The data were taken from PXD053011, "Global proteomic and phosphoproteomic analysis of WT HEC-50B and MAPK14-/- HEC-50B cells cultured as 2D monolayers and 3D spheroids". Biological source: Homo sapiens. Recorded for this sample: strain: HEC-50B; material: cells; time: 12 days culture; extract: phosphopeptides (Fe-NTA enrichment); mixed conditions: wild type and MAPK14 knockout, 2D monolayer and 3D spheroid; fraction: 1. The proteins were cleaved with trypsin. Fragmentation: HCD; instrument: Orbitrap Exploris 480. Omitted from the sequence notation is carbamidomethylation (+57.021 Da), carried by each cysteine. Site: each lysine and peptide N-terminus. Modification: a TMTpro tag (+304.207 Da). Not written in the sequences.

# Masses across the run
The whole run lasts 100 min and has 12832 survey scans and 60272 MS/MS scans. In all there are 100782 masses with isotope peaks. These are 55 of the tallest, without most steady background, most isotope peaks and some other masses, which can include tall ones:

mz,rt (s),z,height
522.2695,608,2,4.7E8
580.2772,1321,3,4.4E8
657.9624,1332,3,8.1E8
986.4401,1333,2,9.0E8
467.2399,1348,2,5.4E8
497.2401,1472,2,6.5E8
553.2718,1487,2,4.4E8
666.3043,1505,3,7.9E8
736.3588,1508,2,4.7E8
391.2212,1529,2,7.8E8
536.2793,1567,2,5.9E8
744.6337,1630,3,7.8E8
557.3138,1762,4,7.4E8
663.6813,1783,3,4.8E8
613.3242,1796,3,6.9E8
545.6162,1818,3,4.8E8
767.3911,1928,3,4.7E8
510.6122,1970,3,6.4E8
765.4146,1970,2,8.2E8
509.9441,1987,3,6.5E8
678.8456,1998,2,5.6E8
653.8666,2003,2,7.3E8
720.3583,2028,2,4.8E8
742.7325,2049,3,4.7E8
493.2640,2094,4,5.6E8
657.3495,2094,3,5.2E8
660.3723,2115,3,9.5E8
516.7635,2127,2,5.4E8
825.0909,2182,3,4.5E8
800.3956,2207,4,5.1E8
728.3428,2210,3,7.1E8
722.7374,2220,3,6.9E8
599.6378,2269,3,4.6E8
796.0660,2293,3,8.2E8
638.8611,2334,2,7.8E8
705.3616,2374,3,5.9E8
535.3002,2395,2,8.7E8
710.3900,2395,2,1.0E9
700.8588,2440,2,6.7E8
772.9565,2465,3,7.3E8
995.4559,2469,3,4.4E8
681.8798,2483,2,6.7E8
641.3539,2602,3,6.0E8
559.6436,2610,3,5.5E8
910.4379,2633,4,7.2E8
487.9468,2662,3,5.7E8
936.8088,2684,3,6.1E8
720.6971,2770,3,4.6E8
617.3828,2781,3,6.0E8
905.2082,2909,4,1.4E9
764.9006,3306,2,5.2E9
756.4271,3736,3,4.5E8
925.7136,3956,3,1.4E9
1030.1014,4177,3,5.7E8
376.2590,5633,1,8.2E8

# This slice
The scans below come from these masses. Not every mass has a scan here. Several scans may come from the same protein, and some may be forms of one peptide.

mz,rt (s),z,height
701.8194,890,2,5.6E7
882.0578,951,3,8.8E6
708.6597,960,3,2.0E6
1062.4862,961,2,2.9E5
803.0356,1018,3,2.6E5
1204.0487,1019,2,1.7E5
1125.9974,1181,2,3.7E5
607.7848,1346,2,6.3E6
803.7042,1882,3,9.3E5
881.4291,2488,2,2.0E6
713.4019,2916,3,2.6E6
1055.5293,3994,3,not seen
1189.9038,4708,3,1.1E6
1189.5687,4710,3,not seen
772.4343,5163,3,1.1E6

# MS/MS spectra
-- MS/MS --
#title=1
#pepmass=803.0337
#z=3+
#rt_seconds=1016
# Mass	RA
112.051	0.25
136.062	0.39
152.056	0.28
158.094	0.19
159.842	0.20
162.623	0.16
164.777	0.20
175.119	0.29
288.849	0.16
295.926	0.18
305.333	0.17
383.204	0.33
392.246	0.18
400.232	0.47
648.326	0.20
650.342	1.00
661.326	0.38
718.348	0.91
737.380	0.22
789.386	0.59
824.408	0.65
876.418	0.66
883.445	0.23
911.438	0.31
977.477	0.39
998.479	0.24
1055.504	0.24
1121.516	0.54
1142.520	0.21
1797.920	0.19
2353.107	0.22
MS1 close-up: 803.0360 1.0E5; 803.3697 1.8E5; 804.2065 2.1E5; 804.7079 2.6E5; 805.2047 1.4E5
First choice: SSGNSSSSGSGSGSTSAGSSSPGAR
Assignment confidence: confident
Next best: nothing close
From: Aspartyl/asparaginyl beta-hydroxylase (ASPH, Q12797)
Annotation: 175.119 [y1], 400.232 [y4], 661.326 [y7], 718.348 [y8], 789.386 [y9], 876.418 [y10], 977.477 [y11], 1121.516 [y13], 392.246 [b1], 650.342 [b4], 737.380 [b5], 824.408 [b6], 911.438 [b7], 998.479 [b8], 1055.504 [b9], 1142.520 [b10], 158.094 [y1-NH3], 383.204 [y4-NH3], 883.445 [a7]

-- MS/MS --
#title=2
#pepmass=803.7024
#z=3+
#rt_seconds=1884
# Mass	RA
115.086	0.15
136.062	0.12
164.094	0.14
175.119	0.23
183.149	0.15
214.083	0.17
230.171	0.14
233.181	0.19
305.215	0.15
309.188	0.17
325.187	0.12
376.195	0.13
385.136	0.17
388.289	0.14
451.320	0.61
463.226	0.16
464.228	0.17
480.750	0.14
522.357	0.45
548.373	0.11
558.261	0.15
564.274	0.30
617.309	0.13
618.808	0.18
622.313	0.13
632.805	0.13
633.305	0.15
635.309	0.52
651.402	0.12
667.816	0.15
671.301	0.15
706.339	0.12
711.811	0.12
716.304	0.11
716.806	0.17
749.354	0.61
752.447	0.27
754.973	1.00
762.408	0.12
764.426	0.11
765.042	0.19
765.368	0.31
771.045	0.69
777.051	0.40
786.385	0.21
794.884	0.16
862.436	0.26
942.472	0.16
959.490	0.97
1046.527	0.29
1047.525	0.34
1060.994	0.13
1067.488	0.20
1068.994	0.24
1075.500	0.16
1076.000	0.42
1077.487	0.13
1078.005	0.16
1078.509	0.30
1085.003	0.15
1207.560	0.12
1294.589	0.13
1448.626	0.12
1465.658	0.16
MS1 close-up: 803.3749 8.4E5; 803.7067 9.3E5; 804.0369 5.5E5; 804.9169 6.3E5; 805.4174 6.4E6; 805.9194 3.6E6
First choice: RSS[+79.9663]GATGNSCSPLNATSGSGR with an M+1 precursor
Assignment confidence: possible
Next best: RS[+79.9663]SGATGNSCSPLNATSGSGR with an M+1 precursor (unlikely); RSSGAT[+79.9663]GNSCSPLNATSGSGR with an M+1 precursor (unlikely)
From: Spindle and centriole-associated protein 1 (SPICE1, Q8N0Z3)
Annotation, assuming the first: 175.119 [y1], 376.195 [y4], 463.226 [y5], 564.274 [y6], 635.309 [y7], 749.354 [y8], 862.436 [y9], 959.490 [y10], 1046.527 [y11], 558.261 [b8^2+], 942.472 [y10-NH3], 309.188 [b3-H3PO4^2+], 632.805 [b10-H3PO4^2+], 716.304 [b11-H2O^2+], 325.187 [int PLN], 305.215 [intact tag], 633.305 [b10-H3PO4^2+ M+1], 716.806 [b11-H2O^2+ M+1], 1047.525 [y11 M+1]

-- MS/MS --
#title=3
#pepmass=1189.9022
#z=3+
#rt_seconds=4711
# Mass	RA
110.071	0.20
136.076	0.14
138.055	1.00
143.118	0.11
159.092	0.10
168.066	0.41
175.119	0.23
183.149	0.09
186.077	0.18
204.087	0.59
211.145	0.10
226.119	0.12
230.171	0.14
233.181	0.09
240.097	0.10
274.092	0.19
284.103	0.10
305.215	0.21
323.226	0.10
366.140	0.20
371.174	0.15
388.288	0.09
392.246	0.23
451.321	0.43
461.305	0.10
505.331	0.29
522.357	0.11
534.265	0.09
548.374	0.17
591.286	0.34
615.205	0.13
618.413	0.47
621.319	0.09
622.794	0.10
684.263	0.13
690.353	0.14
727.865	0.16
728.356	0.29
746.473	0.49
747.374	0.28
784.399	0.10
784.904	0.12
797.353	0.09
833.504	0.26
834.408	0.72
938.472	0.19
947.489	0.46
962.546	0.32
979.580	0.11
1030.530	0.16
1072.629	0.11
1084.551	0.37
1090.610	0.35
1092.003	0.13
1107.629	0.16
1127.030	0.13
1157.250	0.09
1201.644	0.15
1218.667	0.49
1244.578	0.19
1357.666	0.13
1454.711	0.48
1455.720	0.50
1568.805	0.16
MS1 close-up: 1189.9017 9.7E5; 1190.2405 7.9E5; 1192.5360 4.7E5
First choice: SLLQSEQQPS[+79.9663]WTDDLPLCHLSGVGSASNR with an M+1 precursor
Assignment confidence: likely
Next best: SLLQSEQQPSWT[+79.9663]DDLPLCHLSGVGSASNR with an M+1 precursor (unlikely)
From: TGF-beta-activated kinase 1 and MAP3K7-binding protein 1 (TAB1, Q15750)
Annotation, assuming the first: 175.119 [y1], 534.265 [y5], 591.286 [y6], 690.353 [y7], 747.374 [y8], 834.408 [y9], 947.489 [y10], 1084.551 [y11], 1244.578 [y12], 622.794 [y12^2+], 1357.666 [y13], 1454.711 [y14], 727.865 [y14^2+], 784.399 [y15^2+], 392.246 [b1], 505.331 [b2], 618.413 [b3], 746.473 [b4], 833.504 [b5], 962.546 [b6], 1090.610 [b7], 1218.667 [b8], 1201.644 [b8-NH3], 183.149 [int LP-CO], 211.145 [int LP], 226.119 [int QP], 371.174 [int PLC], 621.319 [int PLCHL], 110.071 [imm. H], 159.092 [imm. W], 305.215 [intact tag], 784.904 [y15^2+ M+1], 1455.720 [y14 M+1]

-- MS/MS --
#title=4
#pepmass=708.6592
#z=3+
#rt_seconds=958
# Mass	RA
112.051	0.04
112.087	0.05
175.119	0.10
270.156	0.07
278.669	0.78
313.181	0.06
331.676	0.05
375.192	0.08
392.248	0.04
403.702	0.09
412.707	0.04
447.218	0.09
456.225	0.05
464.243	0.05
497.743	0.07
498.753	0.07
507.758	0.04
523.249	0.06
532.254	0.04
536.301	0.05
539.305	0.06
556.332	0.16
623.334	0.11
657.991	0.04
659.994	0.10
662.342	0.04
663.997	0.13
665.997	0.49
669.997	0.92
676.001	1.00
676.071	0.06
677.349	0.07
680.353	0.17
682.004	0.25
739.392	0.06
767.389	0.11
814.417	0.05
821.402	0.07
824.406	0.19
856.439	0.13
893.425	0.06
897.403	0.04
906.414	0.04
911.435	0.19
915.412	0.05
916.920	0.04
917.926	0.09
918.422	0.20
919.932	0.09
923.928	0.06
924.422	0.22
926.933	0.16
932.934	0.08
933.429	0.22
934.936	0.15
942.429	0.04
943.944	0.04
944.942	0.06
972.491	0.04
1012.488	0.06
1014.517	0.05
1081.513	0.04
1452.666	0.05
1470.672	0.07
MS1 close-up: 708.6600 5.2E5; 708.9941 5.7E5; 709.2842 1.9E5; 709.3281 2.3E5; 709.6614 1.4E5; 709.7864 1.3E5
First choice: SSGSGSGSTSAGSSS[+79.9663]PGARR
Assignment confidence: confident
Next best: nothing close
From: Aspartyl/asparaginyl beta-hydroxylase (ASPH, Q12797)
Annotation: 175.119 [y1], 556.332 [y5], 278.669 [y5^2+], 897.403 [y8], 392.248 [b1], 536.301 [b3], 623.334 [b4], 680.353 [b5], 767.389 [b6], 824.406 [b7], 911.435 [b8], 1012.488 [b9], 539.305 [y5-NH3], 270.156 [y5-NH3^2+], 313.181 [y6-H3PO4^2+], 856.439 [y9-H3PO4], 464.243 [y10-H3PO4^2+], 1014.517 [y11-H3PO4], 507.758 [y11-H3PO4^2+], 662.342 [b5-H2O], 893.425 [b8-H2O], 1081.513 [b10-H2O], 1470.672 [b15-H3PO4], 739.392 [a6], 676.001 [parent-H3PO4^3+], 112.087 [imm. R-NH3]

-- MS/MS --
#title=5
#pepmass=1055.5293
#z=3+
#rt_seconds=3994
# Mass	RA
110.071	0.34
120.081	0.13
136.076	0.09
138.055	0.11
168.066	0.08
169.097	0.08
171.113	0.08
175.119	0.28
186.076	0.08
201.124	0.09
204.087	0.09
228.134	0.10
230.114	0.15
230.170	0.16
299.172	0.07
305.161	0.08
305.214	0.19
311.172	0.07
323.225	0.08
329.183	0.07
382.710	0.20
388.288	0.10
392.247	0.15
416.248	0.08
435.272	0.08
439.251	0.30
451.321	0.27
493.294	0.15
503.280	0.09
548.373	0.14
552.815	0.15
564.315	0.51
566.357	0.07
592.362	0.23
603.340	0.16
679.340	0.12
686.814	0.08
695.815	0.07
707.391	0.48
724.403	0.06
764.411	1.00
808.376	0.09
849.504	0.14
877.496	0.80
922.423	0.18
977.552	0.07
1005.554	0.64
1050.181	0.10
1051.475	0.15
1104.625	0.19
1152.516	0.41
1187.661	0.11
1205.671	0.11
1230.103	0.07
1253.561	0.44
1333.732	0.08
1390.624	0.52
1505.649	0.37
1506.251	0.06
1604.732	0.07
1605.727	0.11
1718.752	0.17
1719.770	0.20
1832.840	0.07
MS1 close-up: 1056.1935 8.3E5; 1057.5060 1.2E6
First choice: STVDGLQVTQLNVDHTTENEDELFR
Assignment confidence: confident
Next best: nothing close
From: TGF-beta-activated kinase 1 and MAP3K7-binding protein 1 (TAB1, Q15750)
Annotation: 175.119 [y1], 435.272 [y3], 564.315 [y4], 679.340 [y5], 922.423 [y7], 1051.475 [y8], 1152.516 [y9], 1253.561 [y10], 1390.624 [y11], 695.815 [y11^2+], 1505.649 [y12], 1604.732 [y13], 1718.752 [y14], 392.247 [b1], 493.294 [b2], 592.362 [b3], 707.391 [b4], 764.411 [b5], 877.496 [b6], 1005.554 [b7], 1104.625 [b8], 1205.671 [b9], 1333.732 [b10], 305.161 [y2-NH3], 686.814 [y11-H2O^2+], 1187.661 [b9-H2O], 849.504 [a6], 171.113 [int GL], 201.124 [int TV], 228.134 [int QV], 230.114 [int TQ], 299.172 [int GLQ], 311.172 [int QVT-H2O], 329.183 [int QVT], 110.071 [imm. H], 120.081 [imm. F], 305.214 [intact tag], 1605.727 [y13 M+1], 1719.770 [y14 M+1]

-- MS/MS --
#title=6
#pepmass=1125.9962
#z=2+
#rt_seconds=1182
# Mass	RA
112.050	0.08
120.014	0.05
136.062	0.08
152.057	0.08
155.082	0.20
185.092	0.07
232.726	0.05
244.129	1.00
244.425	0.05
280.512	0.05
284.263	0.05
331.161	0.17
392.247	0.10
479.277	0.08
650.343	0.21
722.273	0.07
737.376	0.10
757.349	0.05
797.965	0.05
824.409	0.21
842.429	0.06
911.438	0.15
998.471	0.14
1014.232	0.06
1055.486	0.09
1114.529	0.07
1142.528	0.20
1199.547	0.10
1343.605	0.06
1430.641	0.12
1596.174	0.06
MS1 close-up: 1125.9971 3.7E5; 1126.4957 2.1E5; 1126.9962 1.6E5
Against scan 1, this peptide measures about 156.10 Da lighter. Recurring here: scan 1's b1, b4, b5, b6, b7, b8, b9 and b10. Shifted by that mass: scan 1's y4 to 244.129 (y3 here).
First choice: SSGNSSSSGSGSGSTSAGSSSPGA
Assignment confidence: confident
Next best: nothing close
From: Aspartyl/asparaginyl beta-hydroxylase (ASPH, Q12797)
Annotation: 244.129 [y3], 331.161 [y4], 392.247 [b1], 479.277 [b2], 650.343 [b4], 737.376 [b5], 824.409 [b6], 911.438 [b7], 998.471 [b8], 1055.486 [b9], 1142.528 [b10], 1199.547 [b11], 1343.605 [b13], 1430.641 [b14], 1114.529 [a10], 155.082 [int PG], 185.092 [int SP]

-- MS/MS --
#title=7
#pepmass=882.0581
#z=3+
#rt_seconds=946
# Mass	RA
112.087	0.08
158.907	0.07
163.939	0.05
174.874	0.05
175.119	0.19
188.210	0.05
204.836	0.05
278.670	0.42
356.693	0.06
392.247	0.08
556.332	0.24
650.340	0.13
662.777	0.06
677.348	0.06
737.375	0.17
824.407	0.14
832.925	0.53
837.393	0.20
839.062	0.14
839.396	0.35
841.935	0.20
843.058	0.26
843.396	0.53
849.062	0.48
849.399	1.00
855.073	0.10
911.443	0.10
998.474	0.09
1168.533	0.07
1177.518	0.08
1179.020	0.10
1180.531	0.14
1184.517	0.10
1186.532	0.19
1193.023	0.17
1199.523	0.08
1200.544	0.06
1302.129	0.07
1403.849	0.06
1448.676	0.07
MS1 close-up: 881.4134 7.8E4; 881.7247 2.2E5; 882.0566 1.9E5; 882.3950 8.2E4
First choice: SSGNSSSSGSGSGSTSAGSSS[+79.9663]PGARR with an M+1 precursor
Assignment confidence: likely
Next best: nothing close
From: Aspartyl/asparaginyl beta-hydroxylase (ASPH, Q12797), if the peptide is right
Annotation: 175.119 [y1], 556.332 [y5], 278.670 [y5^2+], 392.247 [b1], 650.340 [b4], 737.375 [b5], 824.407 [b6], 911.443 [b7], 998.474 [b8], 356.693 [y7-H3PO4^2+], 849.062 [parent-H3PO4^3+], 112.087 [imm. R-NH3], 849.399 [parent-H3PO4^3+ M+1]

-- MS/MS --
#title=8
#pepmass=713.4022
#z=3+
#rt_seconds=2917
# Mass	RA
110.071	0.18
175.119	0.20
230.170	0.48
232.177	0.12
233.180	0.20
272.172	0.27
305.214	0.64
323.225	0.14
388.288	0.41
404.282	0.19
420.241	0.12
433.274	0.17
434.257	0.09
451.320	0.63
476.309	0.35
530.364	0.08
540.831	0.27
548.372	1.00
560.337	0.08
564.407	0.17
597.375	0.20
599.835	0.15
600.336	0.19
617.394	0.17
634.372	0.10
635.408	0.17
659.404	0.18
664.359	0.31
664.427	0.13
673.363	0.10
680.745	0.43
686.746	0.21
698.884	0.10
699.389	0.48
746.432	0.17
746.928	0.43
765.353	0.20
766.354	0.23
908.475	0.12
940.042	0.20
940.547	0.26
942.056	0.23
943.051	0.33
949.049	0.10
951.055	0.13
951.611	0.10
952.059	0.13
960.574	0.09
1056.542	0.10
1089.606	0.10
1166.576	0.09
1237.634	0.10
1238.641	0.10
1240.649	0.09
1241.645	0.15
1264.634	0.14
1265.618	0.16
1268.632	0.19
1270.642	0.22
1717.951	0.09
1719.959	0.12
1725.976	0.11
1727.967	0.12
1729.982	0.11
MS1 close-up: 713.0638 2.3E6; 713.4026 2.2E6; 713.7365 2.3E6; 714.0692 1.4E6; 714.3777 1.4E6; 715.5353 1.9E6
First choice: EVNRDQGRSFPPK
Assignment confidence: possible
Next best: nothing close
From: Nonsense-mediated mRNA decay factor SMG7 (SMG7, Q92540), if the peptide is right
Annotation: 451.320 [y1], 548.372 [y2], 746.432 [y10^2+], 434.257 [b1], 530.364 [y2-H2O], 1241.645 [b8-H2O], 305.214 [intact tag]

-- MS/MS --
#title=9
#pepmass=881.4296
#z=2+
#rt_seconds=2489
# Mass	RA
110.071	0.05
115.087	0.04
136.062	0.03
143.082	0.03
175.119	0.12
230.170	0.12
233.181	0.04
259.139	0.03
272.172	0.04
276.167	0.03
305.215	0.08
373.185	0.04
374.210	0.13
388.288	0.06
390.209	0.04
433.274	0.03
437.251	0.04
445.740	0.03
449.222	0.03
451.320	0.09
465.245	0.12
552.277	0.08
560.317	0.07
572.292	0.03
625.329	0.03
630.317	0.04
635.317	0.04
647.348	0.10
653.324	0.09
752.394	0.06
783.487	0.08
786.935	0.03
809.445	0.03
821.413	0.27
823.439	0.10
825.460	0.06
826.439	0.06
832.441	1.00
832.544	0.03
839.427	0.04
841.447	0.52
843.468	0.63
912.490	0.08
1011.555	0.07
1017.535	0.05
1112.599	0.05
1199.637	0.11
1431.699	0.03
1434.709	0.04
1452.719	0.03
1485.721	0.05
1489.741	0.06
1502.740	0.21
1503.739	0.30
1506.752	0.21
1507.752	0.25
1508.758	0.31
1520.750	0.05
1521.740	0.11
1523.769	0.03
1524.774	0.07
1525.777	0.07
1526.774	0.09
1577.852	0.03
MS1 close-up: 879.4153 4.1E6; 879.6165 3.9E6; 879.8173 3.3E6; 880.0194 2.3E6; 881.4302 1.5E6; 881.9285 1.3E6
First choice: CSTVS[+79.9663]PVSGINTR
Assignment confidence: confident
Next best: nothing close
From: Spindle and centriole-associated protein 1 (SPICE1, Q8N0Z3)
Annotation: 175.119 [y1], 276.167 [y2], 390.209 [y3], 560.317 [y5], 647.348 [y6], 843.468 [y8], 465.245 [b1], 552.277 [b2], 653.324 [b3], 752.394 [b4], 259.139 [y2-NH3], 373.185 [y3-NH3], 630.317 [y6-NH3], 825.460 [y8-H2O], 826.439 [y8-NH3], 912.490 [y9-H3PO4], 1011.555 [y10-H3PO4], 1112.599 [y11-H3PO4], 1199.637 [y12-H3PO4], 635.317 [b3-H2O], 821.413 [b5-H3PO4], 1017.535 [b7-H3PO4], 437.251 [a1], 625.329 [a3], 832.441 [parent-H3PO4^2+], 305.215 [intact tag]

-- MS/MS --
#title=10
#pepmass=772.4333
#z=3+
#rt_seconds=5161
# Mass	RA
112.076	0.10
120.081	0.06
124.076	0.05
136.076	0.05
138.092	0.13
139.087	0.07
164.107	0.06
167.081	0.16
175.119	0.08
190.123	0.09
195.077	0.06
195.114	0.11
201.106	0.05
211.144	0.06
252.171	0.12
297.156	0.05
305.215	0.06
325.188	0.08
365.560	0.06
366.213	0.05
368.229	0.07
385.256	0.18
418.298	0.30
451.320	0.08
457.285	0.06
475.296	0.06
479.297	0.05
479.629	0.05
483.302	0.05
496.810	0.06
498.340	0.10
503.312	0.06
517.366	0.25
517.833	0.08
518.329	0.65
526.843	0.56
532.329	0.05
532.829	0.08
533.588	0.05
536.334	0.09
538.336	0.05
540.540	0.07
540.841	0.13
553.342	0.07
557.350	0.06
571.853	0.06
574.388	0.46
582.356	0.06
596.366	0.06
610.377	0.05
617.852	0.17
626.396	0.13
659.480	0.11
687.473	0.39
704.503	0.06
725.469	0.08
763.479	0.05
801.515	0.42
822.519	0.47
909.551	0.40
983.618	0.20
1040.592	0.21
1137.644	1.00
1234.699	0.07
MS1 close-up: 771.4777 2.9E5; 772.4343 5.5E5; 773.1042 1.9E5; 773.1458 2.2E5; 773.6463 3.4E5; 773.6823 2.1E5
First choice: LVGLNLS[+79.9663]PPMSPVQLPLR
Assignment confidence: confident
Next best: nothing close
From: Spindle and centriole-associated protein 1 (SPICE1, Q8N0Z3)
Annotation: 175.119 [y1], 385.256 [y3], 498.340 [y4], 626.396 [y5], 725.469 [y6], 822.519 [y7], 909.551 [y8], 1040.592 [y9], 1137.644 [y10], 1234.699 [y11], 617.852 [y11^2+], 418.298 [b1], 517.366 [b2], 574.388 [b3], 687.473 [b4], 801.515 [b5], 368.229 [y3-NH3], 983.618 [b7-H3PO4], 659.480 [a4], 195.114 [int PP], 211.144 [int LP], 325.188 [int PVQ], 305.215 [intact tag]

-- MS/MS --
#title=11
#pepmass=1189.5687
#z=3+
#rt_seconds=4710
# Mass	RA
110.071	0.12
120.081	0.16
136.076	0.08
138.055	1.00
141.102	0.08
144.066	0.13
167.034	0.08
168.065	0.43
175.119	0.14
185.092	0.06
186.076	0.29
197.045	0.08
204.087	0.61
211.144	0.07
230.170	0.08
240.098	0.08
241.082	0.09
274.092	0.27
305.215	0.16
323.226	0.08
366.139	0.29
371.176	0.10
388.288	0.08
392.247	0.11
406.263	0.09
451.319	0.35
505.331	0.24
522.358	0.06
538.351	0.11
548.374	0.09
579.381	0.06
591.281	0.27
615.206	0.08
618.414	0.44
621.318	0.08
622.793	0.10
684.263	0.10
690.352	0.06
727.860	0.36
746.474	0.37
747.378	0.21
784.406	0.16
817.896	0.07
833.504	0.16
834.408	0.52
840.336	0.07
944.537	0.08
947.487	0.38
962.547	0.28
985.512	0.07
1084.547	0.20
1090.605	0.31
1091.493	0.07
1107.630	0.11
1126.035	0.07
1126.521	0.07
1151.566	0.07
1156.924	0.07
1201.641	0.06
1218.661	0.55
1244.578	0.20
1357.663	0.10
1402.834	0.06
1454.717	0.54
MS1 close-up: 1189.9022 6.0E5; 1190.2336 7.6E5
First choice: SLLQSEQQPS[+79.9663]WTDDLPLCHLSGVGSASNR
Assignment confidence: likely
Next best: SLLQSEQQPSWT[+79.9663]DDLPLCHLSGVGSASNR (unlikely)
From: TGF-beta-activated kinase 1 and MAP3K7-binding protein 1 (TAB1, Q15750)
Annotation, assuming the first: 175.119 [y1], 591.281 [y6], 690.352 [y7], 747.378 [y8], 834.408 [y9], 947.487 [y10], 1084.547 [y11], 1244.578 [y12], 622.793 [y12^2+], 1357.663 [y13], 1454.717 [y14], 727.860 [y14^2+], 784.406 [y15^2+], 392.247 [b1], 505.331 [b2], 618.414 [b3], 746.474 [b4], 833.504 [b5], 962.547 [b6], 1090.605 [b7], 1218.661 [b8], 1126.035 [y21-H3PO4^2+], 944.537 [b6-H2O], 1201.641 [b8-NH3], 211.144 [int LP], 371.176 [int PLC], 621.318 [int PLCHL], 110.071 [imm. H], 305.215 [intact tag]

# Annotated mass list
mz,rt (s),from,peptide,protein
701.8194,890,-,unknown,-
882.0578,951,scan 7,SSGNSSSSGSGSGSTSAGSSS[+79.9663]PGARR with an M+1 precursor (uncertain),"ASPH, if the peptide is right"
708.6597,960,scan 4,SSGSGSGSTSAGSSS[+79.9663]PGARR,ASPH
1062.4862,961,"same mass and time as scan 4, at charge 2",SSGSGSGSTSAGSSS[+79.9663]PGARR,ASPH
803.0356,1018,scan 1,SSGNSSSSGSGSGSTSAGSSSPGAR,ASPH
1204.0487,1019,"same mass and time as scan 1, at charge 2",SSGNSSSSGSGSGSTSAGSSSPGAR,ASPH
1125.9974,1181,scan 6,SSGNSSSSGSGSGSTSAGSSSPGA,ASPH
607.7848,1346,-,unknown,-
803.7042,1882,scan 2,RSS[+79.9663]GATGNSCSPLNATSGSGR with an M+1 precursor (site uncertain),SPICE1
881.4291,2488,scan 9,CSTVS[+79.9663]PVSGINTR,SPICE1
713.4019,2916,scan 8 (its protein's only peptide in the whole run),EVNRDQGRSFPPK (only a guess),"SMG7, if the peptide is right (rests on one peptide)"
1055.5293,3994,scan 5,STVDGLQVTQLNVDHTTENEDELFR,TAB1
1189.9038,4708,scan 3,SLLQSEQQPS[+79.9663]WTDDLPLCHLSGVGSASNR with an M+1 precursor (site uncertain),TAB1
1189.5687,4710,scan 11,SLLQSEQQPS[+79.9663]WTDDLPLCHLSGVGSASNR (site uncertain),TAB1
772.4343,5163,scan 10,LVGLNLS[+79.9663]PPMSPVQLPLR,SPICE1

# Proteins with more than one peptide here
- Scans 1, 4 and 6: 3 peptides of Aspartyl/asparaginyl beta-hydroxylase (ASPH, Q12797). These scans cover residues 9-34 of its 758 residues. Scan 7 may belong here too.
- Scans 2, 9 and 10: 3 peptides of Spindle and centriole-associated protein 1 (SPICE1, Q8N0Z3). These scans cover residues 754-771 and 796-829 of its 855 residues.
- Scans 3, 5 and 11: 2 peptides of TGF-beta-activated kinase 1 and MAP3K7-binding protein 1 (TAB1, Q15750). These scans cover residues 7-35 and 193-217 of its 504 residues.